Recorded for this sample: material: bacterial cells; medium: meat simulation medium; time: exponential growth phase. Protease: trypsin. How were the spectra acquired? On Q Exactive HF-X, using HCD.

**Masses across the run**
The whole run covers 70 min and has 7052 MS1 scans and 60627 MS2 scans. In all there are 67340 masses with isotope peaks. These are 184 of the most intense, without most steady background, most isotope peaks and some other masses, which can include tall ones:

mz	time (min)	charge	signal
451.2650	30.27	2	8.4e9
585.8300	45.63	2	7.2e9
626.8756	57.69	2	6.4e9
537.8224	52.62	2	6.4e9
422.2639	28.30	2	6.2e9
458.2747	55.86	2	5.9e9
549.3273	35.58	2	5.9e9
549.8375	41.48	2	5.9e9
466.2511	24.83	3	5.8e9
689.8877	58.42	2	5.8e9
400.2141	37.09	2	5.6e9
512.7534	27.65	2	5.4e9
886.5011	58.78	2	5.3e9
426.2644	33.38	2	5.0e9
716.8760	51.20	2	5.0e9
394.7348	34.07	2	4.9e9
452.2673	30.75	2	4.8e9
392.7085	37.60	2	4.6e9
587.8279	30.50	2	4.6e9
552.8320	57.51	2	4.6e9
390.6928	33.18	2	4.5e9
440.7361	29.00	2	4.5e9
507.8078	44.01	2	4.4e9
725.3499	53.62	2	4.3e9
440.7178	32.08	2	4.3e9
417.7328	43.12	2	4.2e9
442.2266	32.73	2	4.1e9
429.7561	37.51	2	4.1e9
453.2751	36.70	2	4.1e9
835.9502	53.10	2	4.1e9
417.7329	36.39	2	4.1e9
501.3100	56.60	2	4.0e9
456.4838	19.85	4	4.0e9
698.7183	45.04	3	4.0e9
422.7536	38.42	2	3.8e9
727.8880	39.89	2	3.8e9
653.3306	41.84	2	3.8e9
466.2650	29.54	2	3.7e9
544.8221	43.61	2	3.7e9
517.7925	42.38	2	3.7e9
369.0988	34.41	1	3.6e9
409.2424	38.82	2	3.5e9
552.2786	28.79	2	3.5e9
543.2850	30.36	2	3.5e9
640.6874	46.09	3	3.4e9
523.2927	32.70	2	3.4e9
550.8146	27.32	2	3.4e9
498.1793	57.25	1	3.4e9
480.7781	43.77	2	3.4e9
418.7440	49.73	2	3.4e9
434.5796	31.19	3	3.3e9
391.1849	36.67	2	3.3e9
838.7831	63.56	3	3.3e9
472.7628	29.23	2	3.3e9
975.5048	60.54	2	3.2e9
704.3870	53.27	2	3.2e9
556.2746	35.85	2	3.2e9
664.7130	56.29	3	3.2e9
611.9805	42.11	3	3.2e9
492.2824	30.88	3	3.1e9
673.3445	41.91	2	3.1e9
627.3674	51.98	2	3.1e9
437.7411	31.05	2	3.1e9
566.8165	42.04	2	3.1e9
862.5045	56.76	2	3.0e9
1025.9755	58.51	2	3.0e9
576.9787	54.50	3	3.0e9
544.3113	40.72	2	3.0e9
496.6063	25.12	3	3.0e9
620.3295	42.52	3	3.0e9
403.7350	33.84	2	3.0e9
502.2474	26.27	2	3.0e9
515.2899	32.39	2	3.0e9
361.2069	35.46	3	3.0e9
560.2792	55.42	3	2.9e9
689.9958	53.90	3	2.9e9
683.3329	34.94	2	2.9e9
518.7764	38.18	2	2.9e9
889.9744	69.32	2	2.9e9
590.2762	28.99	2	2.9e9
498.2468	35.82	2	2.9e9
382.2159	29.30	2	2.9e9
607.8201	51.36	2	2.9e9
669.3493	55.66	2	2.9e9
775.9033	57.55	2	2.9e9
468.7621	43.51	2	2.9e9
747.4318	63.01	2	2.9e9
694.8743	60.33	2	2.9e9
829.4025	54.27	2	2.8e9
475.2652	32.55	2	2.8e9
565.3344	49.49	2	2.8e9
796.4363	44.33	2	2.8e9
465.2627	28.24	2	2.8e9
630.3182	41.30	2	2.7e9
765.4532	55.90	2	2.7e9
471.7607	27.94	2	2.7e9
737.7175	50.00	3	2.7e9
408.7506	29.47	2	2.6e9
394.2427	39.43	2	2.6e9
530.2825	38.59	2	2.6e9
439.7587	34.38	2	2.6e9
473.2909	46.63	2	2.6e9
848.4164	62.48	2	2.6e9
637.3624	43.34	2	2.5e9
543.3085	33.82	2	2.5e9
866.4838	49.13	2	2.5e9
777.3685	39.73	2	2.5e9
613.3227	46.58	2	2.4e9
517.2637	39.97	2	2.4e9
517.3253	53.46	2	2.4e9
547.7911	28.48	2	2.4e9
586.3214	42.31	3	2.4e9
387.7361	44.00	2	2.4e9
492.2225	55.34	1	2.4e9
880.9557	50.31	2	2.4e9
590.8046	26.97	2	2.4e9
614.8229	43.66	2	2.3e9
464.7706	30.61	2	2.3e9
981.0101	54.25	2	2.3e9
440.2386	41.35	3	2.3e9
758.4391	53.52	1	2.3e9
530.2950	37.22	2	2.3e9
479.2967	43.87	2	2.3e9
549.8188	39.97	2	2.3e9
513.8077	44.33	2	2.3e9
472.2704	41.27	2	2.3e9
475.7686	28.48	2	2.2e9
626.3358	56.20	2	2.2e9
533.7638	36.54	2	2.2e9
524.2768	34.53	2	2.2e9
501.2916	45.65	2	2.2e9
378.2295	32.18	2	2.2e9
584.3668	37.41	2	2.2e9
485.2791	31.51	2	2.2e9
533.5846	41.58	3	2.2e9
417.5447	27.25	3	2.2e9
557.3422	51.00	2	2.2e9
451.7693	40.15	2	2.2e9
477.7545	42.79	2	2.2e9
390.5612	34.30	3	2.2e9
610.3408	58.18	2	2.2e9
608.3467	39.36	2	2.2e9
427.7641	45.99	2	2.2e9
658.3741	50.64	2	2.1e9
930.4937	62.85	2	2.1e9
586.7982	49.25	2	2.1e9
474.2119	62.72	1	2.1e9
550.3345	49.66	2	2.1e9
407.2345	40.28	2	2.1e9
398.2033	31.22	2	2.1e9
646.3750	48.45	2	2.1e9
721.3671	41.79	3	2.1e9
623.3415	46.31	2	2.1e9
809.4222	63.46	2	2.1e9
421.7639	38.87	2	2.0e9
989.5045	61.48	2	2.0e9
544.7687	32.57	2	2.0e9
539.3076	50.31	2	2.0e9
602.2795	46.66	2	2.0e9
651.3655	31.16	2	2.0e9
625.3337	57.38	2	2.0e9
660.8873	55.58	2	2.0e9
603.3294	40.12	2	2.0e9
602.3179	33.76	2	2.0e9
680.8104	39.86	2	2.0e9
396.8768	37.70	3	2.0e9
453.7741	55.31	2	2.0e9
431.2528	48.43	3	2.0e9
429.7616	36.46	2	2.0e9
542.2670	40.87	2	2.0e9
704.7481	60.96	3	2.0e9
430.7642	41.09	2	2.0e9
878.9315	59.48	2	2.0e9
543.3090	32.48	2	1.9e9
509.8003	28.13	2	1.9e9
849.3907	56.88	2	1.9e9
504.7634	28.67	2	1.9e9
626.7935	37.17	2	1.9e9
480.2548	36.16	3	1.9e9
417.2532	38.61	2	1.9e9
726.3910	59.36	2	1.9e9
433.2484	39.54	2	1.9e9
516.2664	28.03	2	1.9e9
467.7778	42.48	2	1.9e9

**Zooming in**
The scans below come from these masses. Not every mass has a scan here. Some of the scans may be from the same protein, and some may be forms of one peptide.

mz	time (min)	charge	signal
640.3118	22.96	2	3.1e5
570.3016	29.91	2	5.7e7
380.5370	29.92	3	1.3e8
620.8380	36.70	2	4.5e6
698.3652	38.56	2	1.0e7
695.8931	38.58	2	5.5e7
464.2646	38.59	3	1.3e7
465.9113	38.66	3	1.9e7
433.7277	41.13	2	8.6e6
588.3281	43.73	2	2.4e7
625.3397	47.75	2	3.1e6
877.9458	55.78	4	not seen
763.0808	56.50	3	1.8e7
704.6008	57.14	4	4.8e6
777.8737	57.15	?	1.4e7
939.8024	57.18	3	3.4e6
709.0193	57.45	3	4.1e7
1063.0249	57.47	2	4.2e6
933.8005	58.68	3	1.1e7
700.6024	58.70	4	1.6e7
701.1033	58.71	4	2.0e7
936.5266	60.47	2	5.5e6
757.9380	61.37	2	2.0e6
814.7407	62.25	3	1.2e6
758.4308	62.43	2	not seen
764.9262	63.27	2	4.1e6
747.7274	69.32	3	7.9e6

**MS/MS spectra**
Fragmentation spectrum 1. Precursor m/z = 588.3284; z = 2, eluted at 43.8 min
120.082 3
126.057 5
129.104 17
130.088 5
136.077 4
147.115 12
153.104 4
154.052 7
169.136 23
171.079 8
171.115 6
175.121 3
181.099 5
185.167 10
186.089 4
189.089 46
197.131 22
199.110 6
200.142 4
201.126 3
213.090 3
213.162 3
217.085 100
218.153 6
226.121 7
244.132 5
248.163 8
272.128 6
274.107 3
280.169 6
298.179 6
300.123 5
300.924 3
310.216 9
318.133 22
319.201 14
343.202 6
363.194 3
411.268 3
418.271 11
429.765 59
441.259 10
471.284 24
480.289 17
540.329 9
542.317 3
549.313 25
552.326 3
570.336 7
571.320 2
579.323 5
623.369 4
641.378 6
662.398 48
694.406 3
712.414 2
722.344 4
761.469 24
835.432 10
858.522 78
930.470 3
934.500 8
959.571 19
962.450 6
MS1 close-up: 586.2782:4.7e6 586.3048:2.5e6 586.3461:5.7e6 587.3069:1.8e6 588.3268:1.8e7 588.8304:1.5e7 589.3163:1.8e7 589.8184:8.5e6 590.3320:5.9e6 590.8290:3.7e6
Assigned peaks: 147.115 [y1], 218.153 [y2], 319.201 [y3], 418.271 [y4], 549.313 [y5], 662.398 [y6], 761.469 [y7], 858.522 [y8], 429.765 [y8²⁺], 959.571 [y9], 480.289 [y9²⁺], 217.085 [b2], 318.133 [b3], 129.104 [y1-H2O], 130.088 [y1-NH3], 200.142 [y2-H2O], 201.126 [y2-NH3], 471.284 [y9-H2O²⁺], 300.123 [b3-H2O], 189.089 [a2], 579.323 [prec-H2O²⁺], 169.136 [internal PV-CO], 171.115 [internal TP-CO], 181.099 [internal TP-H2O], 185.167 [internal VI-CO], 197.131 [internal PV], 199.110 [internal TP], 213.162 [internal VI], 280.169 [internal TPV-H2O], 298.179 [internal TPV], 310.216 [internal PVI], 411.268 [internal TPVI], 441.259 [internal PVIM], 540.329 [internal PVIMV], 641.378 [internal PVIMVT]
Interpretation: SETPVIMVTAK
How sure: high, 99%
Protein: Transcriptional regulatory protein WalR (KII88_08455, A0AB35G179)

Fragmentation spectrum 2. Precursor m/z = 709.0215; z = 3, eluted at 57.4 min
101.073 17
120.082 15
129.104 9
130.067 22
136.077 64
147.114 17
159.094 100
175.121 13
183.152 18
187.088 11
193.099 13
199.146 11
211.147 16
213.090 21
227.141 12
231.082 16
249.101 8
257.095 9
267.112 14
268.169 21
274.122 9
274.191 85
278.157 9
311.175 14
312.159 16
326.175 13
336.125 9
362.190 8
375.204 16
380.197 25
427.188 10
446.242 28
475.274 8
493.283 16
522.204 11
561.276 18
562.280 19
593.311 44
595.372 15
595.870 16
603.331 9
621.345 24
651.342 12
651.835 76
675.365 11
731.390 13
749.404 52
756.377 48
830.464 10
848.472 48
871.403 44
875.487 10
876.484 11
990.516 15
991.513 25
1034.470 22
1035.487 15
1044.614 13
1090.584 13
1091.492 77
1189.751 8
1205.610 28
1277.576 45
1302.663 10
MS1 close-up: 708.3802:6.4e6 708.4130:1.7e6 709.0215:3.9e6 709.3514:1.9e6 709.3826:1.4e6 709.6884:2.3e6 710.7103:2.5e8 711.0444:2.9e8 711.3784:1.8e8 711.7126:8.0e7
Assigned peaks: 175.121 [y1], 274.191 [y2], 446.242 [y4], 593.311 [y5], 756.377 [y6], 871.403 [y7], 1034.470 [y8], 1091.492 [y9], 1277.576 [y10], 267.112 [b2], 380.197 [b3], 493.283 [b4], 621.345 [b5], 311.175 [b5²⁺], 749.404 [b6], 375.204 [b6²⁺], 848.472 [b7], 249.101 [b2-H2O], 362.190 [b3-H2O], 475.274 [b4-H2O], 603.331 [b5-H2O], 731.390 [b6-H2O], 830.464 [b7-H2O], 336.125 [internal GYD], 522.204 [internal WGYD], 101.073 [imm. Q], 120.082 [imm. F], 136.077 [imm. Y], 159.094 [imm. W]
Interpretation: EHLLQQVWGYDYFGDVR
How sure: high, 99%
Protein: Transcriptional regulatory protein WalR (KII88_08455, A0AB35G179)

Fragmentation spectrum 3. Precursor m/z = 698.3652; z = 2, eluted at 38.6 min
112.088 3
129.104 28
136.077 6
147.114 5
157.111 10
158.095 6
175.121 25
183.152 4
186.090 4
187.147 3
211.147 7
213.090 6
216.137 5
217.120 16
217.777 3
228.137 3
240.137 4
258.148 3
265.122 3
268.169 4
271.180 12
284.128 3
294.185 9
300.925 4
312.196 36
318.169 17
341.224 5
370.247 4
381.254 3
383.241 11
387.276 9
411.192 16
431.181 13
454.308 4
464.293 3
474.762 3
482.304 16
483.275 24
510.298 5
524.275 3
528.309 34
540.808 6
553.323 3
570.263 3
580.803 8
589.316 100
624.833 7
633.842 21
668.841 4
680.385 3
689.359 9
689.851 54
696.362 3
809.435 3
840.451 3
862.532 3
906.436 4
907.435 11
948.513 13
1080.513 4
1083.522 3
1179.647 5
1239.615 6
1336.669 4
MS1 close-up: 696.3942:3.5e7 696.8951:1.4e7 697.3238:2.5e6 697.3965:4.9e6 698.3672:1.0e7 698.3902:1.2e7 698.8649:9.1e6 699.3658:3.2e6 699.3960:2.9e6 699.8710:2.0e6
Assigned peaks: 431.181 [y4], 1083.522 [y9], 1239.615 [y11], 696.362 [b6], 809.435 [b7], 483.275 [b8²⁺], 589.316 [b10²⁺], 624.833 [b11²⁺], 570.263 [y5-NH3], 948.513 [b8-NH3], 474.762 [b8-NH3²⁺], 580.803 [b10-NH3²⁺], 689.359 [prec-H2O²⁺], 689.851 [prec-NH3²⁺], 284.128 [internal PDA], 112.088 [imm. R-NH3], 136.077 [imm. Y]
Interpretation: RGVGYYLRPDAE
How sure: high, 99%
Protein: Transcriptional regulatory protein WalR (KII88_08455, A0AB35G179)

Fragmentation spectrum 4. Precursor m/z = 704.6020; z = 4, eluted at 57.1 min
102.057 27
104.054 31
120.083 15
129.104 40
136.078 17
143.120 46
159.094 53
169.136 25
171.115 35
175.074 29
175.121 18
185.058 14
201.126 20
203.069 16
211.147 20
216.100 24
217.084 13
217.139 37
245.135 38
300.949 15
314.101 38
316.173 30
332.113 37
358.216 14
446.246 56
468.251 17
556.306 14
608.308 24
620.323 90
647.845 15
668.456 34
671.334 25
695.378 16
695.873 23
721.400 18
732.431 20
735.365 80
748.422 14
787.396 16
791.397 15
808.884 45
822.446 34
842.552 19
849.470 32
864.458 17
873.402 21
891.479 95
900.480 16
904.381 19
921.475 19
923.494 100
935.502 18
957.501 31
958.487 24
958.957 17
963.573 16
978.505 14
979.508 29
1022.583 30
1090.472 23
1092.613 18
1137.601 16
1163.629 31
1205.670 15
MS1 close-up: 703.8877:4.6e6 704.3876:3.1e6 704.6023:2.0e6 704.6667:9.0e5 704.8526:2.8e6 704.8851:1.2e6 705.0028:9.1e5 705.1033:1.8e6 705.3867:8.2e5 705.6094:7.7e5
Assigned peaks: 175.121 [y1], 620.323 [y5], 748.422 [y6], 849.470 [y7], 556.306 [y9²⁺], 671.334 [y11²⁺], 735.365 [y13²⁺], 808.884 [y14²⁺], 873.402 [y15²⁺], 203.069 [b2], 332.113 [b3], 787.396 [b7], 900.480 [b8], 957.501 [b9], 185.058 [b2-H2O], 314.101 [b3-H2O], 175.074 [a2], 102.057 [imm. E], 104.054 [imm. M], 120.083 [imm. F], 136.078 [imm. Y]
Interpretation: DSEIDKVLGLEM[Oxidation]GADDYVTKPFSNR
How sure: high, 99%
Protein: Transcriptional regulatory protein WalR (KII88_08455, A0AB35G179)
Probable co-eluting peptide: GITNVTTIFADGAK/2 at m/z 704.39, with 171.115 [b2], 608.308 [y6], 721.400 [y7], 822.446 [y8], 923.494 [y9]

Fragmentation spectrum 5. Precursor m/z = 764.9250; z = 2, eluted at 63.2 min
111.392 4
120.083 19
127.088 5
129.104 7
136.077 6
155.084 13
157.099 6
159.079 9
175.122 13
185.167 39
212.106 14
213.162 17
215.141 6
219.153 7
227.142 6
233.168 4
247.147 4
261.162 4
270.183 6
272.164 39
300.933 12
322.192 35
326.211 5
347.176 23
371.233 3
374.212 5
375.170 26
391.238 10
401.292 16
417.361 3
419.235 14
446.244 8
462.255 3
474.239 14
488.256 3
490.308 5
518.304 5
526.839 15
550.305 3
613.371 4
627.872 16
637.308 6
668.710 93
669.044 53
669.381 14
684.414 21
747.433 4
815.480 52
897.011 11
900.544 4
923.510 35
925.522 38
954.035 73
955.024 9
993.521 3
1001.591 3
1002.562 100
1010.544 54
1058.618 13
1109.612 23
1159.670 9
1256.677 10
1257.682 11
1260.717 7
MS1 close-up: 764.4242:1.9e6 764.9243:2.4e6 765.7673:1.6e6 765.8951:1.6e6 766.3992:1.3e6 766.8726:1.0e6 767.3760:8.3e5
Assigned peaks: 175.122 [y1], 322.192 [y2], 550.305 [y4], 923.510 [y7], 462.255 [y7²⁺], 1010.544 [y8], 1109.612 [y9], 1256.677 [y10], 159.079 [b2], 272.164 [b3], 419.235 [b4], 518.304 [b5], 993.521 [y8-NH3], 391.238 [a4], 490.308 [a5], 374.212 [internal PYI], 120.083 [imm. F], 136.077 [imm. Y], 1257.682 [y10 isotope]
Interpretation: TGLFVSPYIIDFR selected as M+1
How sure: high, 99%
Protein: Bifunctional folylpolyglutamate synthase/dihydrofolate synthase (KII88_01815, A0AB35FXH9)

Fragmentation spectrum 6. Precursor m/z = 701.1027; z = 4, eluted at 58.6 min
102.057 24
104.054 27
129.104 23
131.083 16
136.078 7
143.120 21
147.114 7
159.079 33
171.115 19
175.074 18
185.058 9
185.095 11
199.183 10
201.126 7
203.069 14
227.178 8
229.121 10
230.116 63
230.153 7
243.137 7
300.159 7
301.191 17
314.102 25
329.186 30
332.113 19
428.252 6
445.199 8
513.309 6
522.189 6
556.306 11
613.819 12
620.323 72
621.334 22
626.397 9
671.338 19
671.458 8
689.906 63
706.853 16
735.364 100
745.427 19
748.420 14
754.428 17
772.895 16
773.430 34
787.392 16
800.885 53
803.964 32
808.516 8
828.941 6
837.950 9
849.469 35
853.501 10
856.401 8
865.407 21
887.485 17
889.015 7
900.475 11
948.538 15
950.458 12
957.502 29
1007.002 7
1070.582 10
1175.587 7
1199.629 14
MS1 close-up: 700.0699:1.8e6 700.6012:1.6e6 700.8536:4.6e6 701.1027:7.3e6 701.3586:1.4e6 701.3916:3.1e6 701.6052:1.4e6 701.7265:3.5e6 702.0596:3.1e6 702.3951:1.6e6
Assigned peaks: 620.323 [y5], 748.420 [y6], 849.469 [y7], 948.538 [y8], 556.306 [y9²⁺], 613.819 [y10²⁺], 671.338 [y11²⁺], 706.853 [y12²⁺], 735.364 [y13²⁺], 800.885 [y14²⁺], 865.407 [y15²⁺], 950.458 [y17²⁺], 1007.002 [y18²⁺], 203.069 [b2], 332.113 [b3], 445.199 [b4], 787.392 [b7], 900.475 [b8], 957.502 [b9], 1070.582 [b10], 1199.629 [b11], 856.401 [y15-H2O²⁺], 185.058 [b2-H2O], 314.102 [b3-H2O], 175.074 [a2], 143.120 [internal LG-CO], 171.115 [internal LG], 201.126 [internal VT], 229.121 [internal ID], 230.153 [internal TK], 243.137 [internal EI], 300.159 [internal GLE], 102.057 [imm. E], 104.054 [imm. M], 136.078 [imm. Y]
Interpretation: DSEIDKVLGLEMGADDYVTKPFSNR selected as M+2
How sure: high, 99%
Protein: Transcriptional regulatory protein WalR (KII88_08455, A0AB35G179)

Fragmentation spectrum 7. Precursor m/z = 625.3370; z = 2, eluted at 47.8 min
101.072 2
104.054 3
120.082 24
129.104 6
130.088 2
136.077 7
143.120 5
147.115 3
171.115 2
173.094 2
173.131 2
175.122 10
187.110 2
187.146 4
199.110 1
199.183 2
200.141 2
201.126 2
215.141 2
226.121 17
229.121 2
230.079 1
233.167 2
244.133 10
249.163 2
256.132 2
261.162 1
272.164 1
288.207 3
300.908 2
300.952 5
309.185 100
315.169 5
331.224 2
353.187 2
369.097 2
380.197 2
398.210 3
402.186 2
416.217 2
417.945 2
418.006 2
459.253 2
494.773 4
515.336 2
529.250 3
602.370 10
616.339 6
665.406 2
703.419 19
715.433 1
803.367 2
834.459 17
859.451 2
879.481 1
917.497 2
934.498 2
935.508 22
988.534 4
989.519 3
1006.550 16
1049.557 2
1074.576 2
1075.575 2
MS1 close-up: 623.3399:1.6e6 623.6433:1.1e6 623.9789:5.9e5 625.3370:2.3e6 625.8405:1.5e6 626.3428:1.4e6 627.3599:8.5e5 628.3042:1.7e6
Assigned peaks: 175.122 [y1], 288.207 [y2], 515.336 [y4], 602.370 [y5], 703.419 [y6], 834.459 [y7], 935.508 [y8], 1006.550 [y9], 244.133 [b3], 315.169 [b4], 416.217 [b5], 917.497 [y8-H2O], 459.253 [y8-H2O²⁺], 988.534 [y9-H2O], 989.519 [y9-NH3], 494.773 [y9-H2O²⁺], 226.121 [b3-H2O], 398.210 [b5-H2O], 529.250 [b6-H2O], 616.339 [prec-H2O²⁺], 143.120 [internal VA-CO], 171.115 [internal VA], 173.094 [internal AT], 187.110 [internal SV], 272.164 [internal VAT], 104.054 [imm. M]
Interpretation: GSVATMTSNILR
How sure: fairly high, 90%
Protein: Bifunctional folylpolyglutamate synthase/dihydrofolate synthase (KII88_01815, A0AB35FXH9)

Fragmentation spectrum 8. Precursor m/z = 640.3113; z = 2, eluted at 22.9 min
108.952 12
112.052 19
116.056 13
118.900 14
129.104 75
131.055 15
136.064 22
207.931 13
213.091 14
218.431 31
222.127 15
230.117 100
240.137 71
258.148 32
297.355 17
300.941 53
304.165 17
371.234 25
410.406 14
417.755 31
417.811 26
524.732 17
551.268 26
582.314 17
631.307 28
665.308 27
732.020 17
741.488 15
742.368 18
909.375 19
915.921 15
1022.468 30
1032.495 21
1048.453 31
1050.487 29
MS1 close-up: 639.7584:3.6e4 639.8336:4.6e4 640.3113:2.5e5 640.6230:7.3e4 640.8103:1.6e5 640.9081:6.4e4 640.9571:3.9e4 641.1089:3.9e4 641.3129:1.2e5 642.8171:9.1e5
Assigned peaks: 230.117 [y2], 551.268 [y5], 665.308 [y6], 909.375 [y8], 1022.468 [y9], 258.148 [b2], 371.234 [b3], 213.091 [y2-NH3], 240.137 [b2-H2O], 1032.495 [b9-H2O], 631.307 [prec-H2O²⁺]
Interpretation: EKIEDNPSHPN
How sure: high, 99%
Protein: Transcriptional regulatory protein WalR (KII88_08455, A0AB35G179)

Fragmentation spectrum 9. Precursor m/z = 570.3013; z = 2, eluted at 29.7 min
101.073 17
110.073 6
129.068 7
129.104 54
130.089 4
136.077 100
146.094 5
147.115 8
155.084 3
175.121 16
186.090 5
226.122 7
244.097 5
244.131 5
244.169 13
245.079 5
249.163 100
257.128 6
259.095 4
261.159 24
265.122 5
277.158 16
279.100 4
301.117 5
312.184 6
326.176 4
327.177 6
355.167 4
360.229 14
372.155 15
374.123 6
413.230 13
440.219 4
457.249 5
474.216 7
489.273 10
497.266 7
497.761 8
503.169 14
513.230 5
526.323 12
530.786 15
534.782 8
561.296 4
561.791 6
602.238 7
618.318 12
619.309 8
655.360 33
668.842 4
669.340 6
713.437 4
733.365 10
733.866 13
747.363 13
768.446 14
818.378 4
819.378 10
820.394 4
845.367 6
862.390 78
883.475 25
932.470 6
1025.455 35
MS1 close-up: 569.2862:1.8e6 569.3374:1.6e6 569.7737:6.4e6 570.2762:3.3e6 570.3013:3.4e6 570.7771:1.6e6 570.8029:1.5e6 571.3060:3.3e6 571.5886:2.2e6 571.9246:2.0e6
Assigned peaks: 175.121 [y1], 312.184 [y2], 413.230 [y3], 655.360 [y5], 768.446 [y6], 883.475 [y7], 534.782 [y9²⁺], 129.068 [b2], 257.128 [b3], 372.155 [b4], 497.266 [y8-H2O²⁺], 497.761 [y8-NH3²⁺], 101.073 [a2], 561.296 [prec-H2O²⁺], 561.791 [prec-NH3²⁺], 301.117 [internal GQD], 110.073 [imm. H]
Interpretation: AGQDIELTHR
How sure: high, 99%
Protein: Transcriptional regulatory protein WalR (KII88_08455, A0AB35G179)
Probable co-eluting peptide: IYDEEEVNK/2 at m/z 569.77, with 147.115 [y1], 261.159 [y2], 277.158 [b2], 360.229 [y3], 489.273 [y4], 618.318 [y5], 747.363 [y6], 862.390 [y7], 1025.455 [y8]

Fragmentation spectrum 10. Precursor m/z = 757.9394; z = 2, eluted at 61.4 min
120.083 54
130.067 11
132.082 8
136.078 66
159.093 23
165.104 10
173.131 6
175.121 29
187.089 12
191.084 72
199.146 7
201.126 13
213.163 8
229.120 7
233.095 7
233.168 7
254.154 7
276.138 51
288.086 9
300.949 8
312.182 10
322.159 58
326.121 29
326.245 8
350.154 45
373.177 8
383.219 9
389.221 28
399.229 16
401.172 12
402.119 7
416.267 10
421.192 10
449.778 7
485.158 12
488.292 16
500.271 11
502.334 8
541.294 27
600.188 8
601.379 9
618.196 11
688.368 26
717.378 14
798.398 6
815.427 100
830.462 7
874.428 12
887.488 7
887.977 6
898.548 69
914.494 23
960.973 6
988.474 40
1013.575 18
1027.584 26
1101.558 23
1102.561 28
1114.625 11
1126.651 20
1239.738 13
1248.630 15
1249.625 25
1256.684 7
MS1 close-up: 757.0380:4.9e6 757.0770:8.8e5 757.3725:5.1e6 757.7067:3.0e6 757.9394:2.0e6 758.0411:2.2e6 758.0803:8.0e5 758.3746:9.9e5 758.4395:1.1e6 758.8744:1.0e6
Assigned peaks: 175.121 [y1], 815.427 [y8], 914.494 [y9], 1027.584 [y10], 1126.651 [y11], 1239.738 [y12], 276.138 [b2], 389.221 [b3], 488.292 [b4], 601.379 [b5], 798.398 [y8-NH3], 326.245 [internal IVL], 120.083 [imm. F]
Interpretation: FQIVLVPFAGPNGR
How sure: fairly high, 90%
Protein: Bifunctional folylpolyglutamate synthase/dihydrofolate synthase (KII88_01815, A0AB35FXH9)
Probable co-eluting peptide: YWASLGDDLFINDAFGTAHR/3 at m/z 757.03, with 312.182 [y2], 350.154 [b2], 383.219 [y3], 421.192 [b3], 541.294 [y5], 874.428 [y8], 988.474 [y9], 1101.558 [y10], 1248.630 [y11]

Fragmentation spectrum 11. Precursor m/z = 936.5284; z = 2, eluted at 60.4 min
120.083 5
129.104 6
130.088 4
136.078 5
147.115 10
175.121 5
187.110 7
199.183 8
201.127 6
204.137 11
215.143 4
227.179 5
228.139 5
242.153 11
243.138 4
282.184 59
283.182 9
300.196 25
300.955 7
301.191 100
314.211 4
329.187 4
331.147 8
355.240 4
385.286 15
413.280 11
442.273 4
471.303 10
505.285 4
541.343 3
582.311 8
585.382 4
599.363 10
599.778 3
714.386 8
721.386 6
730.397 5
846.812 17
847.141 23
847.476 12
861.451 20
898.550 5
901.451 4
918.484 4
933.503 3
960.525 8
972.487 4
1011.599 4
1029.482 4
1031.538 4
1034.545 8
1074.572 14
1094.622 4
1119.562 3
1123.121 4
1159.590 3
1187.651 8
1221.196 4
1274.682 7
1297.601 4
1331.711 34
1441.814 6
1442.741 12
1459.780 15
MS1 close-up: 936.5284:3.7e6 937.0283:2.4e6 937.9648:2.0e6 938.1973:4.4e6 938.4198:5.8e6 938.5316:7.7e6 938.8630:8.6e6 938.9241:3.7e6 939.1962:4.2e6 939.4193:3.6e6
Assigned peaks: 147.115 [y1], 204.137 [y2], 301.191 [y3], 471.303 [y5], 599.363 [y6], 714.386 [y7], 861.451 [y8], 960.525 [y9], 1074.572 [y10], 1187.651 [y11], 1274.682 [y12], 1331.711 [y13], 1459.780 [y14], 730.397 [y14²⁺], 187.110 [b2], 300.196 [b3], 413.280 [b4], 541.343 [b5], 1011.599 [b10], 129.104 [y1-H2O], 130.088 [y1-NH3], 283.182 [y3-H2O], 1442.741 [y14-NH3], 721.386 [y14-H2O²⁺], 282.184 [b3-H2O], 385.286 [a4], 199.183 [internal LI-CO], 201.127 [internal SL], 227.179 [internal LI], 228.139 [internal LN], 242.153 [internal IQ], 314.211 [internal SLI], 355.240 [internal LIQ], 442.273 [internal SLIQ], 120.083 [imm. F]
Interpretation: VSLIQGSLNVFDQGLPGK
How sure: high, 99%
Protein: Bifunctional folylpolyglutamate synthase/dihydrofolate synthase (KII88_01815, A0AB35FXH9)

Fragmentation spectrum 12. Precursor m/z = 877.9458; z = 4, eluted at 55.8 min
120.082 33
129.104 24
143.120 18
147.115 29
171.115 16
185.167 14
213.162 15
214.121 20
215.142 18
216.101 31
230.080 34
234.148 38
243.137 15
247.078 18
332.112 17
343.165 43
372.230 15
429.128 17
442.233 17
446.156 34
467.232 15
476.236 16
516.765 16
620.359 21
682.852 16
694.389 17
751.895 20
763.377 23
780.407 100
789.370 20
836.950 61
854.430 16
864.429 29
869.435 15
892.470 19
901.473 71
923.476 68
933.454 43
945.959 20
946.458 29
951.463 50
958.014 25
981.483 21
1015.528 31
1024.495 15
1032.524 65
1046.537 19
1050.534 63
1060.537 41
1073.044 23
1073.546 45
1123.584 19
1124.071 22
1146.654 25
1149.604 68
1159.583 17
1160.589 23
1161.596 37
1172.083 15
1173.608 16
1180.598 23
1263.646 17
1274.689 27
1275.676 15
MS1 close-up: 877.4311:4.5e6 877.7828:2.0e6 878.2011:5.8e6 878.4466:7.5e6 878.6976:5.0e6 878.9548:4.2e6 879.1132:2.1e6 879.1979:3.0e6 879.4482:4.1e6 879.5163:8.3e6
Assigned peaks: 147.115 [y1], 234.148 [y2], 923.476 [y8], 1060.537 [y9], 751.895 [y13²⁺], 780.407 [y14²⁺], 836.950 [y15²⁺], 901.473 [y16²⁺], 958.014 [y17²⁺], 1015.528 [y18²⁺], 1073.044 [y19²⁺], 1180.598 [y21²⁺], 171.115 [b2], 620.359 [b6], 864.429 [b8], 951.463 [b9], 476.236 [b9²⁺], 1050.534 [b10], 1149.604 [b11], 1263.646 [b12], 682.852 [b13²⁺], 854.430 [b16²⁺], 129.104 [y1-H2O], 892.470 [y16-H2O²⁺], 1172.083 [y21-NH3²⁺], 933.454 [b9-H2O], 467.232 [b9-H2O²⁺], 1032.524 [b10-H2O], 516.765 [b10-H2O²⁺], 789.370 [b15-NH3²⁺], 1159.583 [b22-H2O²⁺], 143.120 [a2], 214.121 [internal VN], 215.142 [internal LT], 216.101 [internal NT], 243.137 [internal IE], 332.112 [internal DES], 446.156 [internal NTDD], 1073.546 [y19²⁺ isotope]
Interpretation: AVAQHIDESVVNTDDIELGDLTIHPQAYMVSK
How sure: high, 99%
Protein: Transcriptional regulatory protein WalR (KII88_08455, A0AB35G179)

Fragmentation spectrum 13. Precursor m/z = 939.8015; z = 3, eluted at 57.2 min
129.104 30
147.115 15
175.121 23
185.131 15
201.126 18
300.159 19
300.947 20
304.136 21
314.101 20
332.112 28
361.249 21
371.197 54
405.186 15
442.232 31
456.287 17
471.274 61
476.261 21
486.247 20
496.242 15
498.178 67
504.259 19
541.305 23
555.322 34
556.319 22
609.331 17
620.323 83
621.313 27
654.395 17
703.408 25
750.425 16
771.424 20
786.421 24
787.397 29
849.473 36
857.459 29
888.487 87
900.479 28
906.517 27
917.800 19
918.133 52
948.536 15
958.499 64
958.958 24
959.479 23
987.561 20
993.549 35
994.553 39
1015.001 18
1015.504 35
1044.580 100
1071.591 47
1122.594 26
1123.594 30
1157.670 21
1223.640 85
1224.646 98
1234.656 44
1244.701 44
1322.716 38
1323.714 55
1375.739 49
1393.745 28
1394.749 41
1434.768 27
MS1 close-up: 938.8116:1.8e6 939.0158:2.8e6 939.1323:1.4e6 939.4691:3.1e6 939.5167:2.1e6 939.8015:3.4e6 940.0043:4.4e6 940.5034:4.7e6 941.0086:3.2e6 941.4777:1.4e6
Assigned peaks: 175.121 [y1], 620.323 [y5], 849.473 [y7], 948.536 [y8], 1015.001 [y18²⁺], 332.112 [b3], 787.397 [b7], 900.479 [b8], 314.101 [b3-H2O], 442.232 [b8-NH3²⁺], 917.800 [prec-CH4SO³⁺], 918.133 [prec-CH4SO³⁺ isotope], 1015.504 [y18²⁺ isotope]
Interpretation: DSEIDKVLGLEM[Oxidation]GADDYVTKPFSNR selected as M+2
How sure: fairly high, 90%
Protein: Transcriptional regulatory protein WalR (KII88_08455, A0AB35G179)

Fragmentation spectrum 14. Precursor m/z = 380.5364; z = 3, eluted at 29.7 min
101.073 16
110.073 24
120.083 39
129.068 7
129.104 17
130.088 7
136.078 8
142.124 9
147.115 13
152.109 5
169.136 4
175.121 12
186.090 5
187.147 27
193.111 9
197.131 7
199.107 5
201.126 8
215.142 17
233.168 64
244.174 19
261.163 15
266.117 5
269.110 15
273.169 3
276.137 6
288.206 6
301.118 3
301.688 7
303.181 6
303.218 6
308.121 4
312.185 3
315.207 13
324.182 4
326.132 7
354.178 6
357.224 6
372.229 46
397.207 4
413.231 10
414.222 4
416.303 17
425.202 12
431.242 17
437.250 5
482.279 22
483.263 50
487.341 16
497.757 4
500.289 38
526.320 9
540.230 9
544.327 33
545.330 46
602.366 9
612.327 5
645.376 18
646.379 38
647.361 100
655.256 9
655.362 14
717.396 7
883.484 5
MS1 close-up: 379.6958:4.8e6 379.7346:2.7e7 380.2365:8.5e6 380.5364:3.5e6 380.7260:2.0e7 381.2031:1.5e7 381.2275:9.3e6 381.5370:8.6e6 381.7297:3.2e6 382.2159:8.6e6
The same neutral mass as scan 9, at another charge and at about the same time. Shared peaks include scan 9's b2, y1, y2, y3 and y5.
Assigned peaks: 175.121 [y1], 312.185 [y2], 413.231 [y3], 526.320 [y4], 655.362 [y5], 129.068 [b2], 497.757 [y8-NH3²⁺], 101.073 [a2], 110.073 [imm. H]
Interpretation: AGQDIELTHR
How sure: fairly high, 90%
Protein: Transcriptional regulatory protein WalR (KII88_08455, A0AB35G179)

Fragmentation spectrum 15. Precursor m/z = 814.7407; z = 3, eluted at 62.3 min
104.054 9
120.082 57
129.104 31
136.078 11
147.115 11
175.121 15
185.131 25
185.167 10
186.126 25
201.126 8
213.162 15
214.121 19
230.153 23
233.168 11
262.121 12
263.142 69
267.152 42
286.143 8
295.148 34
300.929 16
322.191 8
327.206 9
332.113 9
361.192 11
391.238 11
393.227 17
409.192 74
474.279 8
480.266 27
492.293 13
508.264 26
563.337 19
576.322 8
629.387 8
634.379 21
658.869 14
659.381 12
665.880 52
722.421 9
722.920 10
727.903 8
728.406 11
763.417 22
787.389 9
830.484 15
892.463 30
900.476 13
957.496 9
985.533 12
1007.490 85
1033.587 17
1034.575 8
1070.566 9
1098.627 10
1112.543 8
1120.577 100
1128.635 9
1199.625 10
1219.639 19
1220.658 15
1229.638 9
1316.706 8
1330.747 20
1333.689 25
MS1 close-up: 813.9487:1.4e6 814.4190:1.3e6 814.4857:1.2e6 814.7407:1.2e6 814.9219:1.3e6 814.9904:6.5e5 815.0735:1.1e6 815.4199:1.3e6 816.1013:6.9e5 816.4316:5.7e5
Relative to scan 4, this peptide measures about 373.18 Da lighter. Recurring here: that scan's b3, b7, b8 and b9.
Assigned peaks: 263.142 [y2], 391.238 [y3], 492.293 [y4], 1112.543 [y10], 1120.577 [y20²⁺], 332.113 [b3], 787.389 [b7], 900.476 [b8], 957.496 [b9], 1199.625 [b11], 474.279 [y4-H2O], 327.206 [internal TKP], 104.054 [imm. M], 120.082 [imm. F], 136.078 [imm. Y]
Interpretation: DSEIDKVLGLEMGADDYVTKPF
How sure: fairly high, 90%
Protein: Transcriptional regulatory protein WalR (KII88_08455, A0AB35G179)

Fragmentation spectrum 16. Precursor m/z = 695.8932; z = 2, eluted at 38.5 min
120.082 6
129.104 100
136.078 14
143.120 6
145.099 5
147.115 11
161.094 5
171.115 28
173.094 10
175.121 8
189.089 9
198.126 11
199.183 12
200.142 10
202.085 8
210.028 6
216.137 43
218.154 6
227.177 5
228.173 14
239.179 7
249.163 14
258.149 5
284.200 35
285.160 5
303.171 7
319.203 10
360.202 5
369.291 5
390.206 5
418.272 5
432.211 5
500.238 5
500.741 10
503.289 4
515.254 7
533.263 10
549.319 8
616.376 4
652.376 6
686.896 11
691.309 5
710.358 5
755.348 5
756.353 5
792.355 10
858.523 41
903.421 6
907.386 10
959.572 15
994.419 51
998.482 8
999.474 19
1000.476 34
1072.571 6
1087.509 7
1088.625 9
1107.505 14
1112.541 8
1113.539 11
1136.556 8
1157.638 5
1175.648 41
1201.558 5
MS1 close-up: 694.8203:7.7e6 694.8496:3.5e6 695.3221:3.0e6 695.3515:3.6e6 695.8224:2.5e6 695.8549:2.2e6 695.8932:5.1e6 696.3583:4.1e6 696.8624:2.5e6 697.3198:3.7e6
Compared with scan 1, this peptide measures about 215.13 Da heavier. Recurring here: scan 1's y1, y2, y3, y4, y5, y8 and y9. Moved by the same mass: scan 1's b2 to 432.211 (b4 here), b3 to 533.263 (b5 here).
Assigned peaks: 147.115 [y1], 218.154 [y2], 319.203 [y3], 418.272 [y4], 549.319 [y5], 858.523 [y8], 959.572 [y9], 1088.625 [y10], 1175.648 [y11], 652.376 [y12²⁺], 216.137 [b2], 303.171 [b3], 432.211 [b4], 533.263 [b5], 129.104 [y1-H2O], 200.142 [y2-H2O], 1157.638 [y11-H2O], 198.126 [b2-H2O], 285.160 [b3-H2O], 515.254 [b5-H2O]
Interpretation: SKSETPVIMVTAK
How sure: high, 99%
Protein: Transcriptional regulatory protein WalR (KII88_08455, A0AB35G179)

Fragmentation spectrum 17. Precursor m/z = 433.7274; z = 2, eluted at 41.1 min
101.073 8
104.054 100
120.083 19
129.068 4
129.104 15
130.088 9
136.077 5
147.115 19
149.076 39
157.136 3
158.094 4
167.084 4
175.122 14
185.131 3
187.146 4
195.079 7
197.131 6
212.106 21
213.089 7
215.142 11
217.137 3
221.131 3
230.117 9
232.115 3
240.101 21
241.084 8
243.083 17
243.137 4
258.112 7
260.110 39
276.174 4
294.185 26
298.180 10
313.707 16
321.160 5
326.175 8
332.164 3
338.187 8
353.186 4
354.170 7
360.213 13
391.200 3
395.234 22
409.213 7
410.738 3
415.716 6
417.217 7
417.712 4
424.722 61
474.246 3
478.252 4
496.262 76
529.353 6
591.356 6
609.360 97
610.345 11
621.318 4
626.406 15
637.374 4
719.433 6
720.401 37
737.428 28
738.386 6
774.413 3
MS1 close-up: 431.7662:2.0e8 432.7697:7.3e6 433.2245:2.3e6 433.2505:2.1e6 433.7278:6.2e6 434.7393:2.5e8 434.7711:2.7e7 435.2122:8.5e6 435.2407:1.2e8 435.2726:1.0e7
Assigned peaks: 175.122 [y1], 338.187 [y2], 738.386 [y6], 230.117 [b2], 158.094 [y1-NH3], 321.160 [y2-NH3], 212.106 [b2-H2O], 213.089 [b2-NH3], 326.175 [b3-NH3], 101.073 [a1], 424.722 [prec-H2O²⁺], 136.077 [imm. Y]
Interpretation: QTIDAYR
How sure: high, 98%
Protein: LLM class flavin-dependent oxidoreductase (RAK27_00155, A0AAW9JWJ0, Carnobacterium maltaromaticum)

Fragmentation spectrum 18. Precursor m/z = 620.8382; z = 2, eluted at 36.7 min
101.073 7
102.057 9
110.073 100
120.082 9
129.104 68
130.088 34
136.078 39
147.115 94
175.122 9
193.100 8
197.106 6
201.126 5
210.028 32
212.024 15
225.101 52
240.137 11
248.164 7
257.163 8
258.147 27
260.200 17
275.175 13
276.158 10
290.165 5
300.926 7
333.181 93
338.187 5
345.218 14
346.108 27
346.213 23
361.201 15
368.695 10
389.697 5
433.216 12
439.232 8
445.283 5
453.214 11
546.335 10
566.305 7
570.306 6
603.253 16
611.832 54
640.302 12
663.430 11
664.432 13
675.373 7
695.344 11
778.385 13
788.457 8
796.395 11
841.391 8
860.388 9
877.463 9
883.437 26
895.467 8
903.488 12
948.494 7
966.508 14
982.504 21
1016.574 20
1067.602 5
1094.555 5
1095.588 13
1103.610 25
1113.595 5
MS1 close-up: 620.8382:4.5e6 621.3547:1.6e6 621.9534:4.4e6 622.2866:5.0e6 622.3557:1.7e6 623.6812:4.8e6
Assigned peaks: 147.115 [y1], 275.175 [y2], 346.213 [y3], 445.283 [y4], 546.335 [y5], 675.373 [y6], 788.457 [y7], 903.488 [y8], 1016.574 [y9], 1103.610 [y10], 225.101 [b2], 338.187 [b3], 453.214 [b4], 566.305 [b5], 695.344 [b6], 796.395 [b7], 895.467 [b8], 966.508 [b9], 1094.555 [b10], 129.104 [y1-H2O], 130.088 [y1-NH3], 257.163 [y2-H2O], 258.147 [y2-NH3], 778.385 [b7-H2O], 389.697 [b7-H2O²⁺], 439.232 [b8-H2O²⁺], 948.494 [b9-H2O], 197.106 [a2], 611.832 [prec-H2O²⁺], 201.126 [internal SL], 101.073 [imm. Q], 102.057 [imm. E], 110.073 [imm. H]
Interpretation: HSLDIETVAQK
How sure: high, 99%
Protein: Bifunctional folylpolyglutamate synthase/dihydrofolate synthase (KII88_01815, A0AB35FXH9)

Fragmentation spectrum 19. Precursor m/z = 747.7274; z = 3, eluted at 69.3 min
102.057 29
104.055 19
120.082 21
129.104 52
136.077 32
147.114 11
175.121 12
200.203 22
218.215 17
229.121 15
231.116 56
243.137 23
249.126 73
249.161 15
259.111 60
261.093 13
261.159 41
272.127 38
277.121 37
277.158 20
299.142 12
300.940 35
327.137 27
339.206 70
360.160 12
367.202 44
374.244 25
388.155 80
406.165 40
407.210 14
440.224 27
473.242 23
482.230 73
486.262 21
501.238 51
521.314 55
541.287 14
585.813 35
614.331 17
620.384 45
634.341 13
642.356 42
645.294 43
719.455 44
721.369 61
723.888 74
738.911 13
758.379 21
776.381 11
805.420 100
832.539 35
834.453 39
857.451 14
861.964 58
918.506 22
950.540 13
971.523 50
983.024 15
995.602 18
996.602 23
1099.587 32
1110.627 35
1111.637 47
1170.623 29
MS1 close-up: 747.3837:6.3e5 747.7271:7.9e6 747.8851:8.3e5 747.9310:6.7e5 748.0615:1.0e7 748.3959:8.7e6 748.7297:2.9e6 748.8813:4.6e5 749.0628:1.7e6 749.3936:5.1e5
Assigned peaks: 175.121 [y1], 407.210 [y3], 634.341 [y5], 721.369 [y6], 834.453 [y7], 971.523 [y8], 486.262 [y8²⁺], 1099.587 [y9], 1170.623 [y10], 585.813 [y10²⁺], 642.356 [y11²⁺], 723.888 [y12²⁺], 805.420 [y13²⁺], 861.964 [y14²⁺], 918.506 [y15²⁺], 983.024 [y16²⁺], 277.121 [b2], 406.165 [b3], 541.287 [y9-H2O²⁺], 259.111 [b2-H2O], 388.155 [b3-H2O], 501.238 [b4-H2O], 614.331 [b5-H2O], 102.057 [a1], 249.126 [a2], 243.137 [internal EL], 249.161 [internal LY-CO], 277.158 [internal LY], 299.142 [internal YY-CO], 327.137 [internal YY], 440.224 [internal LYY], 104.055 [imm. M], 120.082 [imm. F], 136.077 [imm. Y]
Interpretation: EFELLYYLAQHISQVMTR
How sure: high, 99%
Protein: Transcriptional regulatory protein WalR (KII88_08455, A0AB35G179)
Probable co-eluting peptide: QVGVDYLVVFLNK/2 at m/z 747.43, with 147.114 [y1], 261.159 [y2], 374.244 [y3], 521.314 [y4], 620.384 [y5], 719.455 [y6], 832.539 [y7], 995.602 [y8], 1110.627 [y9]

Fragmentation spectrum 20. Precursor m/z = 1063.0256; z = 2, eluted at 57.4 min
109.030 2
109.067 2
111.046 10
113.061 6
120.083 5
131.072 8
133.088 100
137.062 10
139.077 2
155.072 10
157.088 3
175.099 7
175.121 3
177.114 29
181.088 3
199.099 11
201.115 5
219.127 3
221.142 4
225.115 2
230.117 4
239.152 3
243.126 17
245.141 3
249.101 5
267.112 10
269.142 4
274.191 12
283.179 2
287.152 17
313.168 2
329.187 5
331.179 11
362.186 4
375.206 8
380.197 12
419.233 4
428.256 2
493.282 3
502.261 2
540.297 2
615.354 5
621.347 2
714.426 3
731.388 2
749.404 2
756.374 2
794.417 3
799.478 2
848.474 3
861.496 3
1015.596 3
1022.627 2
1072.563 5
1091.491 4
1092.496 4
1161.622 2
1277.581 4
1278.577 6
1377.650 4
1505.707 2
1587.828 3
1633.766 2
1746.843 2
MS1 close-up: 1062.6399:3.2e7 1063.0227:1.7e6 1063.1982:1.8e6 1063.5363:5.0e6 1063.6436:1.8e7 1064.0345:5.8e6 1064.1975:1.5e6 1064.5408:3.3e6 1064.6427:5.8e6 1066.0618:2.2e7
Same neutral mass as scan 2, in a different charge state and at about the same time. The peaks in common include that scan's b5, b6, b7, y1, y2, y6, y9 and y10.
Assigned peaks: 175.121 [y1], 274.191 [y2], 756.374 [y6], 1091.491 [y9], 1277.581 [y10], 267.112 [b2], 380.197 [b3], 493.282 [b4], 621.347 [b5], 749.404 [b6], 848.474 [b7], 249.101 [b2-H2O], 362.186 [b3-H2O], 731.388 [b6-H2O], 120.083 [imm. F], 1092.496 [y9 isotope]
Interpretation: EHLLQQVWGYDYFGDVR
How sure: high, 99%
Protein: Transcriptional regulatory protein WalR (KII88_08455, A0AB35G179)

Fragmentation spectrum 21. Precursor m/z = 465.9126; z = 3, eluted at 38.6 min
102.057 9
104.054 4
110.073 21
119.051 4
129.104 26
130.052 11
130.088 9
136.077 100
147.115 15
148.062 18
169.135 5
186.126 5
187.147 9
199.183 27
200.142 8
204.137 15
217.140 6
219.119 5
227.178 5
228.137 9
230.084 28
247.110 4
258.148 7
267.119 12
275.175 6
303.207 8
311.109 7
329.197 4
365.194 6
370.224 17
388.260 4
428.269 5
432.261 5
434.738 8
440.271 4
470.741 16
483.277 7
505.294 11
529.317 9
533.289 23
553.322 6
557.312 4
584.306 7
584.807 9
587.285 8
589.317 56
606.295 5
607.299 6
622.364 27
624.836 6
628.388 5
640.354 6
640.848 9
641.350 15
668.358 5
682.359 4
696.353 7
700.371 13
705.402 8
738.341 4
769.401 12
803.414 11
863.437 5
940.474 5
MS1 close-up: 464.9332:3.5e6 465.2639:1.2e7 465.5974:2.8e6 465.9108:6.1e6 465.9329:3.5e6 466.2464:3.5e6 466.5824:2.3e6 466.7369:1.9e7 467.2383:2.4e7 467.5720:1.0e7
The same neutral mass as scan 3, in a different charge state and at about the same time. Recurring here: scan 3's b6, b8²⁺, b10²⁺ and b11²⁺.
Assigned peaks: 148.062 [y1], 587.285 [y5], 700.371 [y6], 863.437 [y7], 370.224 [b4], 533.289 [b5], 696.353 [b6], 483.277 [b8²⁺], 589.317 [b10²⁺], 624.836 [b11²⁺], 130.052 [y1-H2O], 682.359 [y6-H2O], 505.294 [a5], 668.358 [a6], 102.057 [imm. E], 136.077 [imm. Y]
Interpretation: RGVGYYLRPDAE
How sure: high, 99%
Protein: Transcriptional regulatory protein WalR (KII88_08455, A0AB35G179)

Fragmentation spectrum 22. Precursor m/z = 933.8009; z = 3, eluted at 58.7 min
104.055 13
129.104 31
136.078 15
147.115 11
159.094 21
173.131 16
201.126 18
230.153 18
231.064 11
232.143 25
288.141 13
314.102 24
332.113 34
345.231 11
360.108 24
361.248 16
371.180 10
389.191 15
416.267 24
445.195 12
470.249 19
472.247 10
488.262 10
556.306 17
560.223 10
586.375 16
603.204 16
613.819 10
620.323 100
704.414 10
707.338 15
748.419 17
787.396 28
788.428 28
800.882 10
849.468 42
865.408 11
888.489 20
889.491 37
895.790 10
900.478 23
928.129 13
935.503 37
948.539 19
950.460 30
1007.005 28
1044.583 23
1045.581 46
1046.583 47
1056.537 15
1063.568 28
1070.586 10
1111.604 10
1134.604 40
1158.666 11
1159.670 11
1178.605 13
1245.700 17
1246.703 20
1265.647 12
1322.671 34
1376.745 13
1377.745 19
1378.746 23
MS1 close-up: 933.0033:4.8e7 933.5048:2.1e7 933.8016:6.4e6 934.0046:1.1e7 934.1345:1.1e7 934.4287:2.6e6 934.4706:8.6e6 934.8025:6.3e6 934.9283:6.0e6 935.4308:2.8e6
Relative to scan 4, the neutral mass is about 16.00 Da lighter. Recurring here: that scan's b3, b7, b8, y5, y6, y7 and y9²⁺. Moved by the same mass, divided by the ion's charge: scan 4's y14²⁺ to 800.882, y15²⁺ to 865.408.
Assigned peaks: 620.323 [y5], 748.419 [y6], 849.468 [y7], 948.539 [y8], 1111.604 [y9], 556.306 [y9²⁺], 613.819 [y10²⁺], 800.882 [y14²⁺], 865.408 [y15²⁺], 950.460 [y17²⁺], 1007.005 [y18²⁺], 1056.537 [y19²⁺], 332.113 [b3], 445.195 [b4], 560.223 [b5], 787.396 [b7], 900.478 [b8], 1070.586 [b10], 314.102 [b3-H2O], 470.249 [b9-H2O²⁺], 928.129 [prec-NH3³⁺], 104.055 [imm. M], 136.078 [imm. Y]
Interpretation: DSEIDKVLGLEMGADDYVTKPFSNR
How sure: high, 99%
Protein: Transcriptional regulatory protein WalR (KII88_08455, A0AB35G179)
Probable co-eluting peptide: DDEWGMAQFSDGIALGR/2 at m/z 934.43, with 231.064 [b2], 232.143 [y2], 345.231 [y3], 360.108 [b3], 416.267 [y4], 586.375 [y6], 935.503 [y9], 1063.568 [y10], 1134.604 [y11], 1265.647 [y12], 1322.671 [y13]

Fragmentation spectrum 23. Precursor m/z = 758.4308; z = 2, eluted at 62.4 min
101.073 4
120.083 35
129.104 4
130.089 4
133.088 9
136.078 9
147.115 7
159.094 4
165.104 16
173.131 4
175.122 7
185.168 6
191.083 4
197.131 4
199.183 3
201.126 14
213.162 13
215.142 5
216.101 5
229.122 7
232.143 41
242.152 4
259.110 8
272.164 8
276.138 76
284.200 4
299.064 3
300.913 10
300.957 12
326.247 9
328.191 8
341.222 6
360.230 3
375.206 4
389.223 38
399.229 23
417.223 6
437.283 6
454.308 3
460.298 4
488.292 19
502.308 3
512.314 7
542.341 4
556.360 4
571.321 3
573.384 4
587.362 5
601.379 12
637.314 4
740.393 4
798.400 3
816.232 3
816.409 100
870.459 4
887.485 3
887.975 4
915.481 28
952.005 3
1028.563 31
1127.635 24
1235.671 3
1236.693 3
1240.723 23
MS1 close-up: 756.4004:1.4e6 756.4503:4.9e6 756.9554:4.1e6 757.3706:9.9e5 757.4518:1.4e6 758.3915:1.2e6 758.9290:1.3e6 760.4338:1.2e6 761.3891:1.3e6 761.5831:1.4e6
Against scan 10, this peptide measures about 0.98 Da heavier. The peaks in common include that scan's b2, b3, b4, b5 and y1. Moved by the same mass: that scan's y8 to 816.409, y9 to 915.481, y10 to 1028.563, y11 to 1127.635, y12 to 1240.723.
Assigned peaks: 175.122 [y1], 232.143 [y2], 816.409 [y8], 915.481 [y9], 1028.563 [y10], 1127.635 [y11], 1240.723 [y12], 276.138 [b2], 389.223 [b3], 488.292 [b4], 601.379 [b5], 259.110 [b2-NH3], 460.298 [a4], 573.384 [a5], 185.168 [internal IV-CO], 197.131 [internal VP], 213.162 [internal IV], 242.152 [internal QI], 326.247 [internal IVL], 341.222 [internal QIV], 454.308 [internal QIVL], 101.073 [imm. Q], 120.083 [imm. F]
Interpretation: FQIVLVPFAGPN[Deamidated]GR
How sure: high, 99%
Protein: Bifunctional folylpolyglutamate synthase/dihydrofolate synthase (KII88_01815, A0AB35FXH9)

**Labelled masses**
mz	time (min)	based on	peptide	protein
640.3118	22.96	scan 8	EKIEDNPSHPN	Transcriptional regulatory protein WalR (A0AB35G179)
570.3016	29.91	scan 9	AGQDIELTHR	Transcriptional regulatory protein WalR (A0AB35G179)
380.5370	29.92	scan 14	AGQDIELTHR	Transcriptional regulatory protein WalR (A0AB35G179)
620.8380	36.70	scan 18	HSLDIETVAQK	Bifunctional folylpolyglutamate synthase/dihydrofolate synthase (A0AB35FXH9)
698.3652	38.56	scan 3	RGVGYYLRPDAE	Transcriptional regulatory protein WalR (A0AB35G179)
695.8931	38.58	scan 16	SKSETPVIMVTAK	Transcriptional regulatory protein WalR (A0AB35G179)
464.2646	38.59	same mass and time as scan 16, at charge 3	SKSETPVIMVTAK	Transcriptional regulatory protein WalR (A0AB35G179)
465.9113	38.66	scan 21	RGVGYYLRPDAE	Transcriptional regulatory protein WalR (A0AB35G179)
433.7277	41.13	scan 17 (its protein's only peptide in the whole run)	QTIDAYR	LLM class flavin-dependent oxidoreductase (A0AAW9JWJ0) (rests on one peptide)
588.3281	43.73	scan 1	SETPVIMVTAK	Transcriptional regulatory protein WalR (A0AB35G179)
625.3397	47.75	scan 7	GSVATMTSNILR	Bifunctional folylpolyglutamate synthase/dihydrofolate synthase (A0AB35FXH9)
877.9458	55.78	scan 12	AVAQHIDESVVNTDDIELGDLTIHPQAYMVSK	Transcriptional regulatory protein WalR (A0AB35G179)
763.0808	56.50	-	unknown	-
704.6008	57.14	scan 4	DSEIDKVLGLEM[Oxidation]GADDYVTKPFSNR	Transcriptional regulatory protein WalR (A0AB35G179)
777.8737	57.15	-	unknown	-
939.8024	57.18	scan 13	DSEIDKVLGLEM[Oxidation]GADDYVTKPFSNR selected as M+2	Transcriptional regulatory protein WalR (A0AB35G179)
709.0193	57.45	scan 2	EHLLQQVWGYDYFGDVR	Transcriptional regulatory protein WalR (A0AB35G179)
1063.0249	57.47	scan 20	EHLLQQVWGYDYFGDVR	Transcriptional regulatory protein WalR (A0AB35G179)
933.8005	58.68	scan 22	DSEIDKVLGLEMGADDYVTKPFSNR	Transcriptional regulatory protein WalR (A0AB35G179)
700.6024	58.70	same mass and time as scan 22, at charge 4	DSEIDKVLGLEMGADDYVTKPFSNR	Transcriptional regulatory protein WalR (A0AB35G179)
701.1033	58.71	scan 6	DSEIDKVLGLEMGADDYVTKPFSNR selected as M+2	Transcriptional regulatory protein WalR (A0AB35G179)
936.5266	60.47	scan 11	VSLIQGSLNVFDQGLPGK	Bifunctional folylpolyglutamate synthase/dihydrofolate synthase (A0AB35FXH9)
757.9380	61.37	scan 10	FQIVLVPFAGPNGR	Bifunctional folylpolyglutamate synthase/dihydrofolate synthase (A0AB35FXH9)
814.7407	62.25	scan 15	DSEIDKVLGLEMGADDYVTKPF	Transcriptional regulatory protein WalR (A0AB35G179)
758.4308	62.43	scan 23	FQIVLVPFAGPN[Deamidated]GR	Bifunctional folylpolyglutamate synthase/dihydrofolate synthase (A0AB35FXH9)
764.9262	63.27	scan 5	TGLFVSPYIIDFR selected as M+1	Bifunctional folylpolyglutamate synthase/dihydrofolate synthase (A0AB35FXH9)
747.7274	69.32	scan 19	EFELLYYLAQHISQVMTR	Transcriptional regulatory protein WalR (A0AB35G179)

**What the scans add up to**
- Scans 1, 2, 3, 4, 6, 8, 9, 12, 13, 14, 15, 16, 19, 20, 21 and 22: 10 peptides of Transcriptional regulatory protein WalR (KII88_08455, A0AB35G179). These scans cover residues 69-106, 121-197, 208-218 and 224-235 of its 235 residues.
- Scans 5, 7, 10, 11, 18 and 23: 5 peptides of Bifunctional folylpolyglutamate synthase/dihydrofolate synthase (KII88_01815, A0AB35FXH9). These scans cover residues 53-64, 70-82, 217-234 and 332-356 of its 396 residues.